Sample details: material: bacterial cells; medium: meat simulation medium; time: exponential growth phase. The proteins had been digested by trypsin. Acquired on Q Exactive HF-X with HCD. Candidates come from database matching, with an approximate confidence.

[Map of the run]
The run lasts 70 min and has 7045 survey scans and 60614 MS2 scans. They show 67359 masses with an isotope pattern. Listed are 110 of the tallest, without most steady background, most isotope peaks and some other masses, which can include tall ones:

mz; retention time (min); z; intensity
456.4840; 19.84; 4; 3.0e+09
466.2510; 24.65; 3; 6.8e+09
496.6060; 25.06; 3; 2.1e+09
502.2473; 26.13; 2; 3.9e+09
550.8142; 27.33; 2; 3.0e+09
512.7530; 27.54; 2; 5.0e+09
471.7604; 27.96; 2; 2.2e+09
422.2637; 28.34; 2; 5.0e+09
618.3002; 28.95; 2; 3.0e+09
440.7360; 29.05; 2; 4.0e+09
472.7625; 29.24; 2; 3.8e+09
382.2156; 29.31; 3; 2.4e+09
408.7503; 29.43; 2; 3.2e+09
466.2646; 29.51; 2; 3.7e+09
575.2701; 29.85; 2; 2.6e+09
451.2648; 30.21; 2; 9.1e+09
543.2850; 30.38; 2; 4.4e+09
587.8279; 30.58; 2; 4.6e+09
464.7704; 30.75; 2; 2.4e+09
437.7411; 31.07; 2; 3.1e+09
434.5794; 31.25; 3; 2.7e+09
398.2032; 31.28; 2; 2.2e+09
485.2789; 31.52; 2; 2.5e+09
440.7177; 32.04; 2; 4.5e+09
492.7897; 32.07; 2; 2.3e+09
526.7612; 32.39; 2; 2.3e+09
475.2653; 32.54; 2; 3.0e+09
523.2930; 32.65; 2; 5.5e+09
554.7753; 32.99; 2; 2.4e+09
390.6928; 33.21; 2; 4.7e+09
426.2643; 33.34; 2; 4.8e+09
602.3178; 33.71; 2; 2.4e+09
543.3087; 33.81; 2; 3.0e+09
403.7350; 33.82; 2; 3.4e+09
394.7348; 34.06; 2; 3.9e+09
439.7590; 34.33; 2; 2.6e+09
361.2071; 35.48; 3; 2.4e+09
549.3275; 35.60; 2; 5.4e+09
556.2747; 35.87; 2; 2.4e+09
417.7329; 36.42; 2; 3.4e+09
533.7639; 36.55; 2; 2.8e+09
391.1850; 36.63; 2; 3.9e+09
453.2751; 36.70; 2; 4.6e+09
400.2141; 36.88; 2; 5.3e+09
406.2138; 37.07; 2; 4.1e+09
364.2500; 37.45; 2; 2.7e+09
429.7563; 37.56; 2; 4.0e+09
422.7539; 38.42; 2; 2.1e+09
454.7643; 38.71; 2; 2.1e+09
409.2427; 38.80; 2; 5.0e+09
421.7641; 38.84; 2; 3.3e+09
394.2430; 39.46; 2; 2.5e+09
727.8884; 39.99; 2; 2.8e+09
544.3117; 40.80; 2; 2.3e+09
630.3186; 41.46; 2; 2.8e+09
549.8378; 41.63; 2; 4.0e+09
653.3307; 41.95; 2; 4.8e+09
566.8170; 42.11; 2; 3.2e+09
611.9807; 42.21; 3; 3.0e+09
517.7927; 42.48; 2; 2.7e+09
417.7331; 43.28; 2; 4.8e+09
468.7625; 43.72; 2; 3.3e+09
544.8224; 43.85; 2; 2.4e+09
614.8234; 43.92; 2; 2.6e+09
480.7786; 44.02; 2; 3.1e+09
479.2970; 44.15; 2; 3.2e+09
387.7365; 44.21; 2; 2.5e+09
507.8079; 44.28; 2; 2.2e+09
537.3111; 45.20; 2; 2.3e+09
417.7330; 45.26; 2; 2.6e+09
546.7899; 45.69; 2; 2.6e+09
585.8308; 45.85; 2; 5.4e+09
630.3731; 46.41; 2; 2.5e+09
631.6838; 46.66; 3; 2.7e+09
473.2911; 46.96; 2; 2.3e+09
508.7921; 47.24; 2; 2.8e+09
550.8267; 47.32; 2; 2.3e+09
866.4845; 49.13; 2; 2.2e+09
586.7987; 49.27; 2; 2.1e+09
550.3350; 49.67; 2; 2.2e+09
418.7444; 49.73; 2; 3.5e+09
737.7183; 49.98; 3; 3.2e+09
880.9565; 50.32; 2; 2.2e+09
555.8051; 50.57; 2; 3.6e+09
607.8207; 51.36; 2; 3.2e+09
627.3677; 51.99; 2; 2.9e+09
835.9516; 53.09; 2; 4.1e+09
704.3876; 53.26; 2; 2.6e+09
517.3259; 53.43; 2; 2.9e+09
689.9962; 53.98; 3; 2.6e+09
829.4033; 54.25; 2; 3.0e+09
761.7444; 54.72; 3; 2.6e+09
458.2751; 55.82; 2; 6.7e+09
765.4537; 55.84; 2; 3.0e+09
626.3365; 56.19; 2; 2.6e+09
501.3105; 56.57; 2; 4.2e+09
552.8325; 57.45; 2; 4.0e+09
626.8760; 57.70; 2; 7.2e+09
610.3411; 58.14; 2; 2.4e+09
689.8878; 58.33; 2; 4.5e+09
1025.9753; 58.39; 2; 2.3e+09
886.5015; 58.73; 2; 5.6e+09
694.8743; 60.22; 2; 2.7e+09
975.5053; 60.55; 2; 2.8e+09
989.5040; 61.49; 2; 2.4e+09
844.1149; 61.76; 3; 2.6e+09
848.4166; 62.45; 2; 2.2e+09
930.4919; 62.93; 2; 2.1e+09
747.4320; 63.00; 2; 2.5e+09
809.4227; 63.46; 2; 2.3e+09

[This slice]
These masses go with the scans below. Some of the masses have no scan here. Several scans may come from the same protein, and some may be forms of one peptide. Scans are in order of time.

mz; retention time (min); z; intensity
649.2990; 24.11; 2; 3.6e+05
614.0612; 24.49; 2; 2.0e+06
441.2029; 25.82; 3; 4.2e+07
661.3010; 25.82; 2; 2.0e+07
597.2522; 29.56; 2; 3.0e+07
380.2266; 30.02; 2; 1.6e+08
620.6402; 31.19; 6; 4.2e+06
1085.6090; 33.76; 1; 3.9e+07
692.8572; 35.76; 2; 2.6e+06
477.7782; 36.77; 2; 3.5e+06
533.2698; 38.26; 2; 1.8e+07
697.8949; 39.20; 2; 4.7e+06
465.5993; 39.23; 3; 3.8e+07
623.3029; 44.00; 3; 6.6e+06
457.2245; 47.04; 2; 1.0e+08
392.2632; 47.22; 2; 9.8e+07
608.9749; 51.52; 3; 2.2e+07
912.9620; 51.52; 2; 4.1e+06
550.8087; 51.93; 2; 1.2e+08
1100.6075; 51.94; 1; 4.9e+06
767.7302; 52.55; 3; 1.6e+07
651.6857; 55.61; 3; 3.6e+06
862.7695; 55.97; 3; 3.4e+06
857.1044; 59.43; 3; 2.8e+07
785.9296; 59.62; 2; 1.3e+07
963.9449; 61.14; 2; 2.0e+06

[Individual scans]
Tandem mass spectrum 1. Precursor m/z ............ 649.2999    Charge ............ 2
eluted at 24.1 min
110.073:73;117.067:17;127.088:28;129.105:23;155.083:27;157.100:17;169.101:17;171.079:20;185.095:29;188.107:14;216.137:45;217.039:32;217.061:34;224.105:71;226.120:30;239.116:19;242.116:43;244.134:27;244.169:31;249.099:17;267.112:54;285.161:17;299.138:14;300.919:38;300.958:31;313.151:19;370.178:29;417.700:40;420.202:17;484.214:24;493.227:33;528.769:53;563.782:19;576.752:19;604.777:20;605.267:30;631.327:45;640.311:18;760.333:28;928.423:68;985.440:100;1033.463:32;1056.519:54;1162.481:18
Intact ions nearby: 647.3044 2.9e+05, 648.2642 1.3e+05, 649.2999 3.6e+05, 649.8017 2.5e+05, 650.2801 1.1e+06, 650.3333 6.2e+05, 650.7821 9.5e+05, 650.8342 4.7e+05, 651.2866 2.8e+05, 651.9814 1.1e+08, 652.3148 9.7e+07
Best match: none found

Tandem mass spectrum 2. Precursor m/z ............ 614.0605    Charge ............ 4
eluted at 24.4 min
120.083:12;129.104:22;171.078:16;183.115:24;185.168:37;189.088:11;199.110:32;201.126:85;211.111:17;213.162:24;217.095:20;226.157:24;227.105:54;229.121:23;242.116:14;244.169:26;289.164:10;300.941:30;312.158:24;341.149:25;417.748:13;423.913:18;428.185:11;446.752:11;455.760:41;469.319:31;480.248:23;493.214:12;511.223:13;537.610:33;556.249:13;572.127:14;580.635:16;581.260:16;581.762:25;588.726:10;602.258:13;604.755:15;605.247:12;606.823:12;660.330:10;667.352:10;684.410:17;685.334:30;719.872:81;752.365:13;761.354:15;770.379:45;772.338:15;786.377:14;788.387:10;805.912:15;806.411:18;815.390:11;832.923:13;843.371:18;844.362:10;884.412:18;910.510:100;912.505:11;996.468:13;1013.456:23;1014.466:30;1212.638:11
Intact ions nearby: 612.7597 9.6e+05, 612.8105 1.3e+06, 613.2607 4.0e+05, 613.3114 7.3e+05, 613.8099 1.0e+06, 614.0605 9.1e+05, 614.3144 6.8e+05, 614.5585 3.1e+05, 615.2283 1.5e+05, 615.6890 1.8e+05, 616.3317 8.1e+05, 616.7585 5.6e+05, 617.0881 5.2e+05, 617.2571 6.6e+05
Best match: EVTSDKQPEPENSTPESQPKPK picked at isotope +1
Confidence: very likely
Protein: DNA-binding protein (KIJ07_04650, A0ABS7V3P8)
Assigned peaks:
244.169  y2
469.319  y4
684.410  y6
910.510  y8
455.760  y8(2+)
1212.638  y11
606.823  y11(2+)
719.872  y13(2+)
480.248  y13(3+)
832.923  y15(2+)
229.121  b2
660.330  b6
788.387  b7
129.104  y1-H2O
226.157  y2-H2O
446.752  y8-H2O(2+)
211.111  b2-H2O
312.158  b3-H2O
770.379  b7-H2O
996.468  b9-H2O
201.126  a2
171.078  internal-TS-H2O
189.088  internal-TS
199.110  internal-TP
227.105  internal-PE
341.149  internal-PEN
428.185  internal-PENS
667.352  internal-PESQPK

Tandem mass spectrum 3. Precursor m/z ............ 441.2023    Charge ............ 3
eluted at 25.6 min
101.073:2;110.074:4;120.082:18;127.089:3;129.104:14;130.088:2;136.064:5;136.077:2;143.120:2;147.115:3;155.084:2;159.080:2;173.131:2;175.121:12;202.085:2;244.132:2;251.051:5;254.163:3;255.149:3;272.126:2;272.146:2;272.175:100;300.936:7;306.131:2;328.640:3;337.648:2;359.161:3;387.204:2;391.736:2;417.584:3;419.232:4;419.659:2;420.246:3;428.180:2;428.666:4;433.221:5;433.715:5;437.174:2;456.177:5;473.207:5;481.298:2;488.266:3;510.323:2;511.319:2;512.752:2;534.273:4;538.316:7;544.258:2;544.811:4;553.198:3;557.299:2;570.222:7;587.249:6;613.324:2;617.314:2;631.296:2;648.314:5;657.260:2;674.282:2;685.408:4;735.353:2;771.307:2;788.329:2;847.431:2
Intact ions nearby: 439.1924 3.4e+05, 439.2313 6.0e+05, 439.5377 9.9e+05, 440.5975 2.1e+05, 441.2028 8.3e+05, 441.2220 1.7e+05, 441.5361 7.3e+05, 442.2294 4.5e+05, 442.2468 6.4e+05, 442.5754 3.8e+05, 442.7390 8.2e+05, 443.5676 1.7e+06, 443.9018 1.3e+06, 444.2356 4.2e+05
Best match: KDDNNSNFDPR
Confidence: near certain
Protein: COG1399 protein in cluster with ribosomal protein L32p, Firmicutes subfamily (C122C_0995, A0A9Q3SZ88)
Assigned peaks:
175.121  y1
272.175  y2
387.204  y3
534.273  y4
648.314  y5
735.353  y6
244.132  b2
359.161  b3
473.207  b4
587.249  b5
674.282  b6
337.648  b6(2+)
788.329  b7
254.163  y2-H2O
255.149  y2-NH3
631.296  y5-NH3
456.177  b4-NH3
570.222  b5-NH3
657.260  b6-NH3
328.640  b6-H2O(2+)
771.307  b7-NH3
202.085  internal-NS
120.082  immonium F

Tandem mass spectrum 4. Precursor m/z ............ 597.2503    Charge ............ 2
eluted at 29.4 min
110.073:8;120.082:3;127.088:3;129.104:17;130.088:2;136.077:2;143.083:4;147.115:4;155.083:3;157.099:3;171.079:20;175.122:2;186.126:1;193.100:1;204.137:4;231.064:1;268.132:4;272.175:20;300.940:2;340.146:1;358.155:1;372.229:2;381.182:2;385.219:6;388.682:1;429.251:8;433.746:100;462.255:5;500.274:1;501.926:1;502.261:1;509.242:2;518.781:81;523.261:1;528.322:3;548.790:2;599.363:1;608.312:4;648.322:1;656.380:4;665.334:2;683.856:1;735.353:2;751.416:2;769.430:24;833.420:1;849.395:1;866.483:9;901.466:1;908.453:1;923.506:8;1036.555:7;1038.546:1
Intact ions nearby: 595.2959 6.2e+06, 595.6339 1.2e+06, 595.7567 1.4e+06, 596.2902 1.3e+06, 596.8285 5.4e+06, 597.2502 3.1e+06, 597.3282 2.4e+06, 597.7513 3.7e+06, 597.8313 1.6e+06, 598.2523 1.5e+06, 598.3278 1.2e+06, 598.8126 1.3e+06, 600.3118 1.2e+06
Compared with scan 3, the neutral mass is about 128.10 Da lighter. Recurring here: scan 3's y1, y2, y5 and y6. Moved by the same mass: scan 3's b3 to 231.064 (b2 here).
Best match: DDNNSNFDPR
Confidence: very likely
Protein: COG1399 protein in cluster with ribosomal protein L32p, Firmicutes subfamily (C122C_0995, A0A9Q3SZ88)
Assigned peaks:
175.122  y1
272.175  y2
648.322  y5
735.353  y6
849.395  y7
231.064  b2
120.082  immonium F

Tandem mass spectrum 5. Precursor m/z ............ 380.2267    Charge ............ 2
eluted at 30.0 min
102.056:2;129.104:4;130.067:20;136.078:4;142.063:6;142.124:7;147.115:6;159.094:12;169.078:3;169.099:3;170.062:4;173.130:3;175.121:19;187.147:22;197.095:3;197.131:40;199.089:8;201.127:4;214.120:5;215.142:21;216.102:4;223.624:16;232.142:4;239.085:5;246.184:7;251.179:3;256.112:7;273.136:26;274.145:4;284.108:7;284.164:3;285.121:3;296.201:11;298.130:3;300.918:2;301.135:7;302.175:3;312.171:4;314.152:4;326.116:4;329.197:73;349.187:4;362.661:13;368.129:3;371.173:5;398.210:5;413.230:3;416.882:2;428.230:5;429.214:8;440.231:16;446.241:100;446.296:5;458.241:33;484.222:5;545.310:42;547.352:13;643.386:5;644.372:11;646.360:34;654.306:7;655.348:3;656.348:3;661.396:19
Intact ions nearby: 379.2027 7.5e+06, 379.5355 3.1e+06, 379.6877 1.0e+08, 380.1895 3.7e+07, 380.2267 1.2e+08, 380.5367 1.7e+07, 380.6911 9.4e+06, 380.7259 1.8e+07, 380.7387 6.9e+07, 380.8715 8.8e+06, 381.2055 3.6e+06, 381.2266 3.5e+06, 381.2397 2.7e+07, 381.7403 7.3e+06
Best match: ITVPSSR
Confidence: near certain
Protein: COG1399 protein in cluster with ribosomal protein L32p, Firmicutes subfamily (C122C_0995, A0A9Q3SZ88)
Assigned peaks:
175.121  y1
349.187  y3
446.241  y4
223.624  y4(2+)
545.310  y5
646.360  y6
215.142  b2
428.230  y4-H2O
429.214  y4-NH3
197.131  b2-H2O
296.201  b3-H2O
187.147  a2
173.130  internal-TV-CO
201.127  internal-TV
284.164  internal-VPS

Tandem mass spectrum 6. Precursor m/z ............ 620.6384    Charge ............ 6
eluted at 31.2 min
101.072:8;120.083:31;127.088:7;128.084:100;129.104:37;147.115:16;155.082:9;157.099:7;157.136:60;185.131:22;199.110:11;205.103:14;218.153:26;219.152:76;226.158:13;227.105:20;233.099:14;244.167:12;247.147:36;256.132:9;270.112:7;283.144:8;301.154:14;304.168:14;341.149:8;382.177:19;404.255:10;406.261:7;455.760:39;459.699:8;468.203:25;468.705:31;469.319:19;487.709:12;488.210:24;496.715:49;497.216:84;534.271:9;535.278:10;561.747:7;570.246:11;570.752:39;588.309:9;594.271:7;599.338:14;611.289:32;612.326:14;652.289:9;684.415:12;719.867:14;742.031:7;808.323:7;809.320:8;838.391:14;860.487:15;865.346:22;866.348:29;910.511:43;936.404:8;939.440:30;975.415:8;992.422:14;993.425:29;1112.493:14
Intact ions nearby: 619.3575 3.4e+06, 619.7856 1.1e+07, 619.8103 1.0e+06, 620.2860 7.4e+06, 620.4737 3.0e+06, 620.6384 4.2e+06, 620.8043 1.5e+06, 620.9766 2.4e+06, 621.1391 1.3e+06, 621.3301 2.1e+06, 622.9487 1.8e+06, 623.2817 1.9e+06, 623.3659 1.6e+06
Best match: ALTMAPHDDGEKEVTSDKQPEPENSTPESQPKPK picked at isotope +1
Confidence: toss-up
Runners-up: ALTMAPHDDGEKEVTSDKQ[Deamidated]PEPENSTPESQPKPK (long shot)
Deamidation and a 13C precursor both add about 1 Da.
Protein: DNA-binding protein (KIJ07_04650, A0ABS7V3P8), if the peptide is right
Assigned peaks (best match):
147.115  y1
244.167  y2
469.319  y4
684.415  y6
910.511  y8
455.760  y8(2+)
719.867  y13(2+)
742.031  y20(3+)
185.131  b2
129.104  y1-H2O
226.158  y2-H2O
157.136  a2
101.072  immonium Q

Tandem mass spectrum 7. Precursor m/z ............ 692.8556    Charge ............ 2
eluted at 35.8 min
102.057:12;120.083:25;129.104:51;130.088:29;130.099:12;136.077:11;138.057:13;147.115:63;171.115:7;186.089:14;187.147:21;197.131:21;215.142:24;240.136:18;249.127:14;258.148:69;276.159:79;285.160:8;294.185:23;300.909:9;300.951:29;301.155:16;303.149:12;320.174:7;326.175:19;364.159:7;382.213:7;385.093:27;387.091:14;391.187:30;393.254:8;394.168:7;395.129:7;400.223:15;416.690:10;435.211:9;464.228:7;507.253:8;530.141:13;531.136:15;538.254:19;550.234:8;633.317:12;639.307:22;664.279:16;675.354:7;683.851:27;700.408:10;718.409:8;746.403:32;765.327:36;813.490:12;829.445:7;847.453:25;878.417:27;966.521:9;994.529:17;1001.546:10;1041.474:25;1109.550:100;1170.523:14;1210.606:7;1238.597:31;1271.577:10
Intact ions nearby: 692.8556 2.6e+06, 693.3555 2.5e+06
Best match: YRQNALTFDEK
Confidence: near certain
Protein: COG1399 protein in cluster with ribosomal protein L32p, Firmicutes subfamily (C122C_0995, A0A9Q3SZ88)
Assigned peaks:
147.115  y1
276.159  y2
391.187  y3
538.254  y4
639.307  y5
320.174  b2
633.317  b5
746.403  b6
847.453  b7
994.529  b8
1109.550  b9
1238.597  b10
129.104  y1-H2O
130.088  y1-NH3
258.148  y2-H2O
303.149  b2-NH3
829.445  b7-H2O
718.409  a6
966.521  a8
1210.606  a10
683.851  prec-H2O(2+)
186.089  internal-NA
187.147  internal-LT-CO
197.131  internal-LT-H2O
215.142  internal-LT
249.127  internal-TF
400.223  internal-NALT
102.057  immonium E
120.083  immonium F
136.077  immonium Y

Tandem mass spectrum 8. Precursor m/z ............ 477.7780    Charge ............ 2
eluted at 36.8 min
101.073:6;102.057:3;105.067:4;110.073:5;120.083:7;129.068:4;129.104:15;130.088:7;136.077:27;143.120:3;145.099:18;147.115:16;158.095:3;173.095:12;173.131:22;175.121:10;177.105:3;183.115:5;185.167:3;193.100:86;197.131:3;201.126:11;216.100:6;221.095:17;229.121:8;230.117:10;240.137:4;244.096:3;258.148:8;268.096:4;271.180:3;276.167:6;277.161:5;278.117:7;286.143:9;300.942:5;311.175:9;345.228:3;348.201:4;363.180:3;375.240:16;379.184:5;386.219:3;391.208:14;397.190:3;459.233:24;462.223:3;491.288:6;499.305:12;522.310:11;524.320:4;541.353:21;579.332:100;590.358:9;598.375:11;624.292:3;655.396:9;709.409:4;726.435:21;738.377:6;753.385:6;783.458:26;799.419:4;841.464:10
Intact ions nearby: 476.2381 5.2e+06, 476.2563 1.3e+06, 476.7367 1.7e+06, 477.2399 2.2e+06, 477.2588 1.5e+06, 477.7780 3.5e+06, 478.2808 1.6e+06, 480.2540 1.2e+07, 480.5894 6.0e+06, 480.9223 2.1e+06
Best match: LDGAVLRPN
Confidence: near certain
Protein: protein acetyllysine N-acetyltransferase (C122C_0767, A0A9Q3SZ70)
Assigned peaks:
230.117  y2
386.219  y3
499.305  y4
598.375  y5
726.435  y7
841.464  y8
229.121  b2
286.143  b3
709.409  y7-NH3
201.126  a2
258.148  a3

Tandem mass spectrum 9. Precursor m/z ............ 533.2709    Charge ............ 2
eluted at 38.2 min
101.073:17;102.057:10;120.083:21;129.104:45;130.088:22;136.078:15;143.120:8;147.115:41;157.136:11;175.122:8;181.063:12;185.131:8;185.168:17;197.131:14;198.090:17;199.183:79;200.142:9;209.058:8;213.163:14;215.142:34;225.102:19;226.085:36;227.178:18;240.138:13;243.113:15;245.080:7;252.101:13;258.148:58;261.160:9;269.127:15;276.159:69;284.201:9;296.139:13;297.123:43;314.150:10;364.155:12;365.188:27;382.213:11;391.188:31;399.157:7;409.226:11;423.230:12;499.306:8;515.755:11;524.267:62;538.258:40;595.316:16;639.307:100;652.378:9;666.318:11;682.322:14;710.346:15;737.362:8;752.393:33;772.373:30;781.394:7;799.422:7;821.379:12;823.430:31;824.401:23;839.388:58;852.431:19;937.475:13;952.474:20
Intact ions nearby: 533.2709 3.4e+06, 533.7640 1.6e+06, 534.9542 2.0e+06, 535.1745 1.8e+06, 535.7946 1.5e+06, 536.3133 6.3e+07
Relative to scan 7, this peptide measures about 319.17 Da lighter. The peaks in common include that scan's y1, y2, y3, y4 and y5. Moved by the same mass: that scan's b5 to 314.150 (b3 here).
Best match: QNALTFDEK
Confidence: near certain
Protein: COG1399 protein in cluster with ribosomal protein L32p, Firmicutes subfamily (C122C_0995, A0A9Q3SZ88)
Assigned peaks:
147.115  y1
276.159  y2
391.188  y3
538.258  y4
639.307  y5
752.393  y6
823.430  y7
937.475  y8
243.113  b2
314.150  b3
129.104  y1-H2O
130.088  y1-NH3
258.148  y2-H2O
225.102  b2-H2O
226.085  b2-NH3
296.139  b3-H2O
297.123  b3-NH3
409.226  b4-H2O
772.373  b7-H2O
101.073  a1
524.267  prec-H2O(2+)
157.136  internal-AL-CO
185.131  internal-AL
197.131  internal-LT-H2O
215.142  internal-LT
245.080  internal-DE
364.155  internal-TFD
102.057  immonium E
120.083  immonium F
Likely also present: VLAVGSEAYR (2+, m/z 532.80): y1 175.122, b2 213.163, b3 284.201, y6 682.322, y7 781.394, y8 852.431

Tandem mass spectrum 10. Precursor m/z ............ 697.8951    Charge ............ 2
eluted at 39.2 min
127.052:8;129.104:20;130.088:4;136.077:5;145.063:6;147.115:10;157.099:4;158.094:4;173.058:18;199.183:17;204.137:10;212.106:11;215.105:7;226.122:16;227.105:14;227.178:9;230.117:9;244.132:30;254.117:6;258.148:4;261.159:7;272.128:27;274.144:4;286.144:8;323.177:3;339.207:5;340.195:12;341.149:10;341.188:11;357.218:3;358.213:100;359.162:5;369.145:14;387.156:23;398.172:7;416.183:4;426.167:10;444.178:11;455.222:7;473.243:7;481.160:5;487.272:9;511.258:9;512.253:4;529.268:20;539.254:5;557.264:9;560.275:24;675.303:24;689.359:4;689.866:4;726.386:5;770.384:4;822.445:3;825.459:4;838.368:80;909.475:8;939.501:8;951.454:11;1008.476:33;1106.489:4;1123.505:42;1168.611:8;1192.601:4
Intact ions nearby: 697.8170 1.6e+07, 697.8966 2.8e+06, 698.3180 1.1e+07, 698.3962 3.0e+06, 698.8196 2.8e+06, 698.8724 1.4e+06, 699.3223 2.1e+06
Best match: IITQNVDDLHVK
Confidence: very likely
Protein: protein acetyllysine N-acetyltransferase (C122C_0767, A0A9Q3SZ70)
Assigned peaks:
147.115  y1
726.386  y6
825.459  y7
939.501  y8
1168.611  y10
227.178  b2
129.104  y1-H2O
130.088  y1-NH3
199.183  a2

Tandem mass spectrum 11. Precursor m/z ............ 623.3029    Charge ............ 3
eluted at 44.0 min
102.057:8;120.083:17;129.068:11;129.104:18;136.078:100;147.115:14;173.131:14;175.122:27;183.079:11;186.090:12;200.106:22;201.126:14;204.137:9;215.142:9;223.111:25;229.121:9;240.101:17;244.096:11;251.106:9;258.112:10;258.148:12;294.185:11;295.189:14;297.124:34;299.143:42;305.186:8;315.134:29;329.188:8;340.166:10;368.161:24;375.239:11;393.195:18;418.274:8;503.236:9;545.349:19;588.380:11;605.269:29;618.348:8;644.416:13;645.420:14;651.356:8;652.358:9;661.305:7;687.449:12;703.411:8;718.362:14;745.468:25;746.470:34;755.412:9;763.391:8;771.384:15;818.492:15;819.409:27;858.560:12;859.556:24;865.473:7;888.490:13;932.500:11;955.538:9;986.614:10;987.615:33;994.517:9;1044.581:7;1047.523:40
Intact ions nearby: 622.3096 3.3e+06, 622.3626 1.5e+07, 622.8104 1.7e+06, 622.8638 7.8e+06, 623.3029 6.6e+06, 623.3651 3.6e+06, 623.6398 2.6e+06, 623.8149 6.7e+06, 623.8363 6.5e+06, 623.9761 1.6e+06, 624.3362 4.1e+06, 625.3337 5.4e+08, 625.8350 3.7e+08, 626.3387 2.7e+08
Best match: YYDNEDLSLHAEITGK
Confidence: near certain
Protein: COG1399 protein in cluster with ribosomal protein L32p, Firmicutes subfamily (C122C_0995, A0A9Q3SZ88)
Assigned peaks:
147.115  y1
204.137  y2
305.186  y3
418.274  y4
618.348  y6
755.412  y7
955.538  y9
771.384  y14(2+)
661.305  b11(2+)
129.104  y1-H2O
201.126  y4-NH3(2+)
299.143  a2
102.057  immonium E
136.078  immonium Y

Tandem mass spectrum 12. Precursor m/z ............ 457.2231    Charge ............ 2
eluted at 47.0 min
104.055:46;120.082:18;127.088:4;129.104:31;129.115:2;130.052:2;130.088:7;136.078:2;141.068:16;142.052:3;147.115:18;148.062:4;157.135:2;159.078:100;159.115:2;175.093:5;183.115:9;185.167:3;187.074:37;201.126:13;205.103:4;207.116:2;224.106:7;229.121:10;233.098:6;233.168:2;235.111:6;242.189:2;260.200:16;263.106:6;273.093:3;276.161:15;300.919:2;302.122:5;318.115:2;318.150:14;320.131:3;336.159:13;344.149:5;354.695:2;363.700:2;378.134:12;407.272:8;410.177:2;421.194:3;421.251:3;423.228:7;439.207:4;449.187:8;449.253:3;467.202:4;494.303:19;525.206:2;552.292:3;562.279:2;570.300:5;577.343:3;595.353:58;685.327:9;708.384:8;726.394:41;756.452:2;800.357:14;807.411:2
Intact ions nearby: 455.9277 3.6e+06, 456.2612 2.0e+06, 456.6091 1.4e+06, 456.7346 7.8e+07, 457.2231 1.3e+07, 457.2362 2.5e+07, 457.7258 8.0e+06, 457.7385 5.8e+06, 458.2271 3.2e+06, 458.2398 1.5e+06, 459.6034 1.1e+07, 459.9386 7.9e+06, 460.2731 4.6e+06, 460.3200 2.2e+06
Best match: LDDFFKE
Confidence: very likely
Protein: COG1399 protein in cluster with ribosomal protein L32p, Firmicutes subfamily (C122C_0995, A0A9Q3SZ88)
Assigned peaks:
148.062  y1
276.161  y2
423.228  y3
570.300  y4
685.327  y5
800.357  y6
229.121  b2
344.149  b3
130.052  y1-H2O
552.292  y4-H2O
201.126  a2
120.082  immonium F
Likely also present: DAMTSFIK (2+, m/z 456.73): y1 147.115, b2 187.074, y2 260.200, b3 318.115, y3 407.272, y4 494.303, y5 595.353, y6 726.394

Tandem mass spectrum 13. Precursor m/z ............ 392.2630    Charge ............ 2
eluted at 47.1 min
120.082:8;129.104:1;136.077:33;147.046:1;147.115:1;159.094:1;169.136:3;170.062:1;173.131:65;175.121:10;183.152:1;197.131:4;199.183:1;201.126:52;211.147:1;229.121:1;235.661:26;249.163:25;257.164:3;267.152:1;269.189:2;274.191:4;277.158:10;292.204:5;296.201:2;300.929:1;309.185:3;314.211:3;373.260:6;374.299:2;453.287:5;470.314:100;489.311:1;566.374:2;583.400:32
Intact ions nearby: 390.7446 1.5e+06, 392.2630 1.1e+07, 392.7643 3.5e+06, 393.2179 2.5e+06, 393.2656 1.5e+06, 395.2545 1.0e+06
Best match: SLLPVVR
Confidence: near certain
Protein: COG1399 protein in cluster with ribosomal protein L32p, Firmicutes subfamily (C122C_0995, A0A9Q3SZ88)
Assigned peaks:
175.121  y1
274.191  y2
373.260  y3
470.314  y4
235.661  y4(2+)
583.400  y5
292.204  y5(2+)
201.126  b2
314.211  b3
257.164  y2-NH3
453.287  y4-NH3
566.374  y5-NH3
296.201  b3-H2O
173.131  a2
169.136  internal-PV-CO
183.152  internal-LP-CO
197.131  internal-PV
211.147  internal-LP

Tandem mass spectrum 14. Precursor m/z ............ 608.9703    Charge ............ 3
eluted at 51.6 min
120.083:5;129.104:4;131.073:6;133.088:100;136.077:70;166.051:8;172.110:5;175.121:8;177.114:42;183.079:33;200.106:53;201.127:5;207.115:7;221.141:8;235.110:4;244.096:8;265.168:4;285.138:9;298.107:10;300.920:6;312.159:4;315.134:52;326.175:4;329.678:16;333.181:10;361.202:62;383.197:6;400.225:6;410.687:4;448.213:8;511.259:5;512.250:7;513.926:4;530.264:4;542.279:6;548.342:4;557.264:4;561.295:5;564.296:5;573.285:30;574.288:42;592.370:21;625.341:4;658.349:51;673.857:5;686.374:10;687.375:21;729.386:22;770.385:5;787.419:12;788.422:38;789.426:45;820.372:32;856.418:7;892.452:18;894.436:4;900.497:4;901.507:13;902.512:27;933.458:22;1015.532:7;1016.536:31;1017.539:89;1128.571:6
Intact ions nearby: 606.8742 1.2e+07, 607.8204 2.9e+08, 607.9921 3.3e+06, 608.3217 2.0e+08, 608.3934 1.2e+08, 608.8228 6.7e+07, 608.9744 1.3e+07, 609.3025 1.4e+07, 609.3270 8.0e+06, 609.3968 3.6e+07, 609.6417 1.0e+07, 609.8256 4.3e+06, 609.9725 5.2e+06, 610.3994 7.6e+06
Best match: FHGSLYDIYAPIDGEK
Confidence: near certain
Protein: protein acetyllysine N-acetyltransferase (C122C_0767, A0A9Q3SZ70)
Assigned peaks:
333.181  y3
448.213  y4
561.295  y5
658.349  y6
329.678  y6(2+)
729.386  y7
892.452  y8
285.138  b2
542.279  b5
820.372  b7
410.687  b7(2+)
933.458  b8
129.104  y1-H2O
326.175  internal-PID
383.197  internal-PIDG
120.083  immonium F
136.077  immonium Y
Likely also present: AQDLTLPDWR (2+, m/z 607.82): y1 175.121, b2 200.106, b3 315.134, y2 361.202, y4 573.285, y5 686.374, y6 787.419, y8 1015.532

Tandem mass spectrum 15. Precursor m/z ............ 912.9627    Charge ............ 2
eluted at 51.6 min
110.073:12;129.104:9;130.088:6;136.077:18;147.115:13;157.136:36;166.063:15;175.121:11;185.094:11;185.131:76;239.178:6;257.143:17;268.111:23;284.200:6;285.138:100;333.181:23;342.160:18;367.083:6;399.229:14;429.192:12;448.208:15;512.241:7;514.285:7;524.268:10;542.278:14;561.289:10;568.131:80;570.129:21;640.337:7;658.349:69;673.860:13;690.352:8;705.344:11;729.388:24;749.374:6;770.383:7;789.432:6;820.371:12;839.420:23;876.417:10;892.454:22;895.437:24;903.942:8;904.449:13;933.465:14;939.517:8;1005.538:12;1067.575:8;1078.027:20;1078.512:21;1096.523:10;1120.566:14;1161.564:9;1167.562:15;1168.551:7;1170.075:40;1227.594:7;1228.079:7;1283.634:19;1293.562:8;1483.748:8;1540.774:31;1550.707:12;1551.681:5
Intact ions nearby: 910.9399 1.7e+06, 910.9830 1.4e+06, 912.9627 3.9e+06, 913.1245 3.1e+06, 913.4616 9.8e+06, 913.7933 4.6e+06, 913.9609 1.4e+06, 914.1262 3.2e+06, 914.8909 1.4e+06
The same neutral mass as scan 14, at another charge and at about the same time. Recurring here: scan 14's b7, b8, y3, y4, y5, y6, y7 and y8.
Best match: FHGSLYDIYAPIDGEK
Confidence: very likely
Protein: protein acetyllysine N-acetyltransferase (C122C_0767, A0A9Q3SZ70)
Assigned peaks:
147.115  y1
333.181  y3
448.208  y4
561.289  y5
658.349  y6
729.388  y7
892.454  y8
1005.538  y9
1120.566  y10
1283.634  y11
1483.748  y13
1540.774  y14
839.420  y15(2+)
285.138  b2
342.160  b3
429.192  b4
542.278  b5
705.344  b6
820.371  b7
933.465  b8
1096.523  b9
1167.562  b10
129.104  y1-H2O
130.088  y1-NH3
640.337  y6-H2O
690.352  y12-NH3(2+)
524.268  b5-H2O
1078.512  b9-H2O
257.143  a2
514.285  a5
903.942  prec-H2O(2+)
904.449  prec-NH3(2+)
512.241  internal-PIDGE
110.073  immonium H
136.077  immonium Y

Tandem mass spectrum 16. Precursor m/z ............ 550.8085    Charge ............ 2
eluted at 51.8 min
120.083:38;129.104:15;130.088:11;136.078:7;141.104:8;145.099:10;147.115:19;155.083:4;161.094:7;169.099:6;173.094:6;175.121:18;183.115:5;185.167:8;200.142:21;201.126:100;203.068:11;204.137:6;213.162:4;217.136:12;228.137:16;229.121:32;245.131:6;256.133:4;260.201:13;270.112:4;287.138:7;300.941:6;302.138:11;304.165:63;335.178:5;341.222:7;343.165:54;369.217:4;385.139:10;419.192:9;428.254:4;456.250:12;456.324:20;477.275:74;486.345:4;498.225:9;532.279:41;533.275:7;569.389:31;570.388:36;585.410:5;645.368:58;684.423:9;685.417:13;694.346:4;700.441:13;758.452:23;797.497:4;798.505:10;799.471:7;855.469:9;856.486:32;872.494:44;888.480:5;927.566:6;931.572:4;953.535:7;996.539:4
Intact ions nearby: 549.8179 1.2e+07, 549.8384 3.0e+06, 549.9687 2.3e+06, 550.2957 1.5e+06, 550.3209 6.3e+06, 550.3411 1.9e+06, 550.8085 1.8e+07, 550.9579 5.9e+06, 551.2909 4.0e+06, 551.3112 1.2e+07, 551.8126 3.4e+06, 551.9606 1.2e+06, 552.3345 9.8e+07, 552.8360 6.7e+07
Best match: DINLIIDER
Confidence: near certain
Protein: COG1399 protein in cluster with ribosomal protein L32p, Firmicutes subfamily (C122C_0995, A0A9Q3SZ88)
Assigned peaks:
175.121  y1
304.165  y2
419.192  y3
532.279  y4
645.368  y5
758.452  y6
872.494  y7
229.121  b2
343.165  b3
456.250  b4
287.138  y2-NH3
855.469  y7-NH3
201.126  a2
428.254  a4
200.142  internal-IN-CO
228.137  internal-IN
341.222  internal-INL

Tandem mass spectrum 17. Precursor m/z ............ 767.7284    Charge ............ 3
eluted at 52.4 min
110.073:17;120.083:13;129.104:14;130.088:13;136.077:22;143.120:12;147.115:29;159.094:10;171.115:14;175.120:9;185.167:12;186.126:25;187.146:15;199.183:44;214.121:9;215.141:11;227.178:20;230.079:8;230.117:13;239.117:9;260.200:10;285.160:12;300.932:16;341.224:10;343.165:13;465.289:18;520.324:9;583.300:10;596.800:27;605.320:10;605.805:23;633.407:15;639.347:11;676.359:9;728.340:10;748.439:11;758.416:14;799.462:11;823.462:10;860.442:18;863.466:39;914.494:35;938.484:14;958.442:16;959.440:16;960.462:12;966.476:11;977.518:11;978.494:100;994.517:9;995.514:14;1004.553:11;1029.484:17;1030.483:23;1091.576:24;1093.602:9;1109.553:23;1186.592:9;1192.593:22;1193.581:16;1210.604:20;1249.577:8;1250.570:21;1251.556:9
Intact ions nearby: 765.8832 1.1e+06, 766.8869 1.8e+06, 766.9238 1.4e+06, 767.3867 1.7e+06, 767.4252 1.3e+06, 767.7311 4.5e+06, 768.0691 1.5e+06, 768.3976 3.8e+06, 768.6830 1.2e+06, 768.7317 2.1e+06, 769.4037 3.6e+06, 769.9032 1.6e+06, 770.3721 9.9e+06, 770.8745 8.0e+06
Best match: no reliable match

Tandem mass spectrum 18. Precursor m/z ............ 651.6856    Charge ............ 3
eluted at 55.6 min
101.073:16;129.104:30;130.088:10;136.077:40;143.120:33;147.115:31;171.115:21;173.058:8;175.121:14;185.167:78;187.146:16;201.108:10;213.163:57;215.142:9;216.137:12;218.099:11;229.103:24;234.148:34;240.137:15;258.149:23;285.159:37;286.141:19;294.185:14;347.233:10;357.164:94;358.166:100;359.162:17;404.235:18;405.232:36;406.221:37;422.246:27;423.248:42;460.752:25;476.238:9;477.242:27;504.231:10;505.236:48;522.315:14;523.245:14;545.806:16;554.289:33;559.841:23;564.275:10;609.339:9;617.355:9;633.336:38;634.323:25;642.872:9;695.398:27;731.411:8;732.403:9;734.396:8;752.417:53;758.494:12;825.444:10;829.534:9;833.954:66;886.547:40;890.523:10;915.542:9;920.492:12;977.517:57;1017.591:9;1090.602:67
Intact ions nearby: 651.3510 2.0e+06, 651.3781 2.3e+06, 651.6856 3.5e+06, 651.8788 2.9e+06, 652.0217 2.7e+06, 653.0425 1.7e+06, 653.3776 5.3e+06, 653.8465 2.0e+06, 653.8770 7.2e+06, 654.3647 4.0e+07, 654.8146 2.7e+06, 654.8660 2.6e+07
Best match: N[Deamidated]GIYNGVDLRPEYLLSK picked at isotope +1
Confidence: very likely
Protein: protein acetyllysine N-acetyltransferase (C122C_0767, A0A9Q3SZ70)
Assigned peaks:
147.115  y1
234.148  y2
347.233  y3
559.841  y9(2+)
617.355  y10(2+)
695.398  y12(2+)
833.954  y14(2+)
173.058  b2
286.141  b3
129.104  y1-H2O
130.088  y1-NH3
216.137  y2-H2O
825.444  y14-NH3(2+)
258.149  a3
136.077  immonium Y

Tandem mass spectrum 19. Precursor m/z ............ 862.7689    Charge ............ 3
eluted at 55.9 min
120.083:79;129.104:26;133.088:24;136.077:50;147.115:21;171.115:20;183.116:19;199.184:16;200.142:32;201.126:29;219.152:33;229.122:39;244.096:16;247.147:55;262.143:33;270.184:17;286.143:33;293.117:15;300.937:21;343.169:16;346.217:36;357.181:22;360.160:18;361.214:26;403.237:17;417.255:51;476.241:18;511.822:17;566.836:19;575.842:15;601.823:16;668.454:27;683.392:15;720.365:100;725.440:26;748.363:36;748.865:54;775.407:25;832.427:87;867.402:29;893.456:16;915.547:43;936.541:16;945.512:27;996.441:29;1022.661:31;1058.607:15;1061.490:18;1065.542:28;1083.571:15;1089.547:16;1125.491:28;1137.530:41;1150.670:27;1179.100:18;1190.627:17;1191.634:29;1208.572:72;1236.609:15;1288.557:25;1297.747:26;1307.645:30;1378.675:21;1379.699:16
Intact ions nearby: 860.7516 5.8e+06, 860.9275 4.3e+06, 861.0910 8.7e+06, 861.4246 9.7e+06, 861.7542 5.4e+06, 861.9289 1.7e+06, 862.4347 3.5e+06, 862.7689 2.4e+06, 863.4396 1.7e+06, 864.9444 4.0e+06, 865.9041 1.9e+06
Best match: LDGAVLRPNITFYEEM[Oxidation]PFDVDK picked at isotope +1
Confidence: near certain
Protein: protein acetyllysine N-acetyltransferase (C122C_0767, A0A9Q3SZ70)
Assigned peaks:
147.115  y1
262.143  y2
361.214  y3
476.241  y4
720.365  y6
867.402  y7
996.441  y8
1125.491  y9
1288.557  y10
1179.100  y20(2+)
1236.609  y21(2+)
229.122  b2
286.143  b3
357.181  b4
725.440  b7
936.541  b9
1150.670  b11
575.842  b11(2+)
1297.747  b12
129.104  y1-H2O
1061.490  y9-CH4SO
403.237  b8-NH3(2+)
566.836  b11-H2O(2+)
201.126  a2
244.096  internal-DGA
360.160  internal-PFD
120.083  immonium F
136.077  immonium Y

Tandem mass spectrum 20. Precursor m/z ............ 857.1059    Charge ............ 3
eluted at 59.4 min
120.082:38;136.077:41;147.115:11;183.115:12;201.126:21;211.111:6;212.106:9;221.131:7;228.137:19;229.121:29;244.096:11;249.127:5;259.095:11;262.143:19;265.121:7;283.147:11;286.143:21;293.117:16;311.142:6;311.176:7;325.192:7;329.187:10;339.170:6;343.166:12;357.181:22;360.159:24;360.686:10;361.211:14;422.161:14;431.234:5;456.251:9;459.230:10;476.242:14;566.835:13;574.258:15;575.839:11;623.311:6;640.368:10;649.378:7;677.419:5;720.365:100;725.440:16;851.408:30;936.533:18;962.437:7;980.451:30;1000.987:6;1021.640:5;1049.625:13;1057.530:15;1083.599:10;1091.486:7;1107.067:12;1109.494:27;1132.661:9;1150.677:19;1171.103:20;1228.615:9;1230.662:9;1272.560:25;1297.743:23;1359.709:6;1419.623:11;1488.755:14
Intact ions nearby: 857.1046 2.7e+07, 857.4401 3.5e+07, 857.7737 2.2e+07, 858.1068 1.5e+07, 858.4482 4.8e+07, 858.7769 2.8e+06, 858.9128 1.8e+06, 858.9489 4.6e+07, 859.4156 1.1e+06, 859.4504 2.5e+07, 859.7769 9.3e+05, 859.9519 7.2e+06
Best match: LDGAVLRPNITFYEEMPFDVDK
Confidence: near certain
Protein: protein acetyllysine N-acetyltransferase (C122C_0767, A0A9Q3SZ70)
Assigned peaks:
147.115  y1
262.143  y2
361.211  y3
476.242  y4
623.311  y5
720.365  y6
360.686  y6(2+)
851.408  y7
980.451  y8
1109.494  y9
1272.560  y10
1419.623  y11
1000.987  y16(2+)
1057.530  y17(2+)
1107.067  y18(2+)
1171.103  y20(2+)
1228.615  y21(2+)
229.121  b2
286.143  b3
357.181  b4
456.251  b5
725.440  b7
936.533  b9
1049.625  b10
1150.677  b11
575.839  b11(2+)
1297.743  b12
649.378  b12(2+)
962.437  y8-H2O
1091.486  y9-H2O
211.111  b2-H2O
339.170  b4-H2O
1132.661  b11-H2O
566.835  b11-H2O(2+)
640.368  b12-H2O(2+)
201.126  a2
329.187  a4
212.106  internal-PN
221.131  internal-TF-CO
228.137  internal-NI
244.096  internal-DGA
249.127  internal-TF
259.095  internal-EE
265.121  internal-YE-CO
283.147  internal-FY-CO
293.117  internal-YE
311.142  internal-FY
325.192  internal-PNI
343.166  internal-DGAV
360.159  internal-PFD
422.161  internal-YEE
459.230  internal-PFDV
574.258  internal-PFDVD
120.082  immonium F
136.077  immonium Y

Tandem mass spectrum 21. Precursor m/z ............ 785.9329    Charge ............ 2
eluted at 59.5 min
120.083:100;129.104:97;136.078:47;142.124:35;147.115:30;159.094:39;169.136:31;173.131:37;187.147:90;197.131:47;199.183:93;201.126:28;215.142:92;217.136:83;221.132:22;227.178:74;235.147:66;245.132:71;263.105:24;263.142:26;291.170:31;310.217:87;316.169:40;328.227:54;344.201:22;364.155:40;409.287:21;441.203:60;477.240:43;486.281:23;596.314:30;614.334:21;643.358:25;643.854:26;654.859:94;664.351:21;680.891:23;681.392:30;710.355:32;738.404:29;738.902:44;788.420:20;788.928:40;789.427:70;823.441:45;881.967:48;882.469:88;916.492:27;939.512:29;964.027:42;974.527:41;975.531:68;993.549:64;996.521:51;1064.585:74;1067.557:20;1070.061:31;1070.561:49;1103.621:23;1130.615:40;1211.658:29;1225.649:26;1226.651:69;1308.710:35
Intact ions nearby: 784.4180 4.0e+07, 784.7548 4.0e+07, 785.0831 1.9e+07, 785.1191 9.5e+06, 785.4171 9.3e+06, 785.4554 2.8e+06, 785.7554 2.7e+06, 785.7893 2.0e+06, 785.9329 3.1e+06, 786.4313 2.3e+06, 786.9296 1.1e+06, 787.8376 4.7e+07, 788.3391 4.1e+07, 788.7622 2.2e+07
Best match: VYPFAGLLNYANTK
Confidence: very likely
Protein: protein acetyllysine N-acetyltransferase (C122C_0767, A0A9Q3SZ70)
Assigned peaks:
147.115  y1
596.314  y5
710.355  y6
823.441  y7
993.549  y9
1064.585  y10
1211.658  y11
1308.710  y12
654.859  y12(2+)
263.142  b2
129.104  y1-H2O
344.201  y3-H2O
245.132  b2-H2O
235.147  a2
316.169  internal-PFA
120.083  immonium F
136.078  immonium Y

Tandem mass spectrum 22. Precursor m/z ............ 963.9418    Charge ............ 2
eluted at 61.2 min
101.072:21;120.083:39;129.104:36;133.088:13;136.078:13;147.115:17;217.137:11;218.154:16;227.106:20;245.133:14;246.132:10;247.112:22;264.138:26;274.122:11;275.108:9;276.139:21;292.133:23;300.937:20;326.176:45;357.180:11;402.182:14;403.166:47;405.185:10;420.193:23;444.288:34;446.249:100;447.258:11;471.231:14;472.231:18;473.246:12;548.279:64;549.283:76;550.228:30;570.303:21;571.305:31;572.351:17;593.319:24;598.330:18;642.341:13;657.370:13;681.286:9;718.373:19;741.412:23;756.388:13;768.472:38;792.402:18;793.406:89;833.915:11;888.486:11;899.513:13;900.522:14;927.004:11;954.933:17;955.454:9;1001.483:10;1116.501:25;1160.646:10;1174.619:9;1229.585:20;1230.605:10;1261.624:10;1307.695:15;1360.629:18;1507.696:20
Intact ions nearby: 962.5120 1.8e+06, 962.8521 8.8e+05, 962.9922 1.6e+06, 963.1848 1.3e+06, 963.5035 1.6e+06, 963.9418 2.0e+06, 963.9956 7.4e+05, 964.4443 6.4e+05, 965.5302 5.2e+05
Best match: QYQFMIDNMYFPMAK
Confidence: near certain
Protein: protein acetyllysine N-acetyltransferase (C122C_0767, A0A9Q3SZ70)
Assigned peaks:
147.115  y1
218.154  y2
446.249  y4
593.319  y5
756.388  y6
1116.501  y9
1229.585  y10
1360.629  y11
1507.696  y12
292.133  b2
420.193  b3
129.104  y1-H2O
274.122  b2-H2O
275.108  b2-NH3
402.182  b3-H2O
403.166  b3-NH3
681.286  b5-NH3
101.072  a1
264.138  a2
954.933  prec-H2O(2+)
120.083  immonium F
136.078  immonium Y

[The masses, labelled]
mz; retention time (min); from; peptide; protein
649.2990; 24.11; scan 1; unlabelled; -
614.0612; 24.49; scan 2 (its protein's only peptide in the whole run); EVTSDKQPEPENSTPESQPKPK picked at isotope +1; DNA-binding protein (A0ABS7V3P8) (rests on one peptide)
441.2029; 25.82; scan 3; KDDNNSNFDPR; COG1399 protein in cluster with ribosomal protein L32p, Firmicutes subfamily (A0A9Q3SZ88)
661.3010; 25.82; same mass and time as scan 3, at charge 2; KDDNNSNFDPR; COG1399 protein in cluster with ribosomal protein L32p, Firmicutes subfamily (A0A9Q3SZ88)
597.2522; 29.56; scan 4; DDNNSNFDPR; COG1399 protein in cluster with ribosomal protein L32p, Firmicutes subfamily (A0A9Q3SZ88)
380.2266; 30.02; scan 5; ITVPSSR; COG1399 protein in cluster with ribosomal protein L32p, Firmicutes subfamily (A0A9Q3SZ88)
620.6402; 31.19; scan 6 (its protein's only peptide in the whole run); ALTMAPHDDGEKEVTSDKQPEPENSTPESQPKPK picked at isotope +1 (only a guess); DNA-binding protein (A0ABS7V3P8), if the peptide is right (rests on one peptide)
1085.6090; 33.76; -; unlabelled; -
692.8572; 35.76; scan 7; YRQNALTFDEK; COG1399 protein in cluster with ribosomal protein L32p, Firmicutes subfamily (A0A9Q3SZ88)
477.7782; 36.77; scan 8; LDGAVLRPN; protein acetyllysine N-acetyltransferase (A0A9Q3SZ70)
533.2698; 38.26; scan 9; QNALTFDEK; COG1399 protein in cluster with ribosomal protein L32p, Firmicutes subfamily (A0A9Q3SZ88)
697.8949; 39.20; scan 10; IITQNVDDLHVK; protein acetyllysine N-acetyltransferase (A0A9Q3SZ70)
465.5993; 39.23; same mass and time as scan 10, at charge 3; IITQNVDDLHVK; protein acetyllysine N-acetyltransferase (A0A9Q3SZ70)
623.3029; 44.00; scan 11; YYDNEDLSLHAEITGK; COG1399 protein in cluster with ribosomal protein L32p, Firmicutes subfamily (A0A9Q3SZ88)
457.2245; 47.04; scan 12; LDDFFKE; COG1399 protein in cluster with ribosomal protein L32p, Firmicutes subfamily (A0A9Q3SZ88)
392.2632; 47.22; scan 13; SLLPVVR; COG1399 protein in cluster with ribosomal protein L32p, Firmicutes subfamily (A0A9Q3SZ88)
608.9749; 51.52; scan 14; FHGSLYDIYAPIDGEK; protein acetyllysine N-acetyltransferase (A0A9Q3SZ70)
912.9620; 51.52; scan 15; FHGSLYDIYAPIDGEK; protein acetyllysine N-acetyltransferase (A0A9Q3SZ70)
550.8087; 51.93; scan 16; DINLIIDER; COG1399 protein in cluster with ribosomal protein L32p, Firmicutes subfamily (A0A9Q3SZ88)
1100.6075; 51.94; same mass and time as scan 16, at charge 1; DINLIIDER; COG1399 protein in cluster with ribosomal protein L32p, Firmicutes subfamily (A0A9Q3SZ88)
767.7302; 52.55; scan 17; unlabelled; -
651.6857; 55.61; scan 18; N[Deamidated]GIYNGVDLRPEYLLSK picked at isotope +1; protein acetyllysine N-acetyltransferase (A0A9Q3SZ70)
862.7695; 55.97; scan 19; LDGAVLRPNITFYEEM[Oxidation]PFDVDK picked at isotope +1; protein acetyllysine N-acetyltransferase (A0A9Q3SZ70)
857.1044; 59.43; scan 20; LDGAVLRPNITFYEEMPFDVDK; protein acetyllysine N-acetyltransferase (A0A9Q3SZ70)
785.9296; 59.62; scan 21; VYPFAGLLNYANTK; protein acetyllysine N-acetyltransferase (A0A9Q3SZ70)
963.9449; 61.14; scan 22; QYQFMIDNMYFPMAK; protein acetyllysine N-acetyltransferase (A0A9Q3SZ70)

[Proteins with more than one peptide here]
- Scans 3, 4, 5, 7, 9, 11, 12, 13 and 16: 9 peptides of COG1399 protein in cluster with ribosomal protein L32p, Firmicutes subfamily (C122C_0995, A0A9Q3SZ88). These scans cover residues 11-21, 50-88, 161-171 and 175-181 of its 181 residues.
- Scans 8, 10, 14, 15, 18, 19, 20, 21 and 22: 7 peptides of protein acetyllysine N-acetyltransferase (C122C_0767, A0A9Q3SZ70). These scans cover residues 38-54, 64-78, 97-108, 119-134, 147-168 and 188-201 of its 234 residues.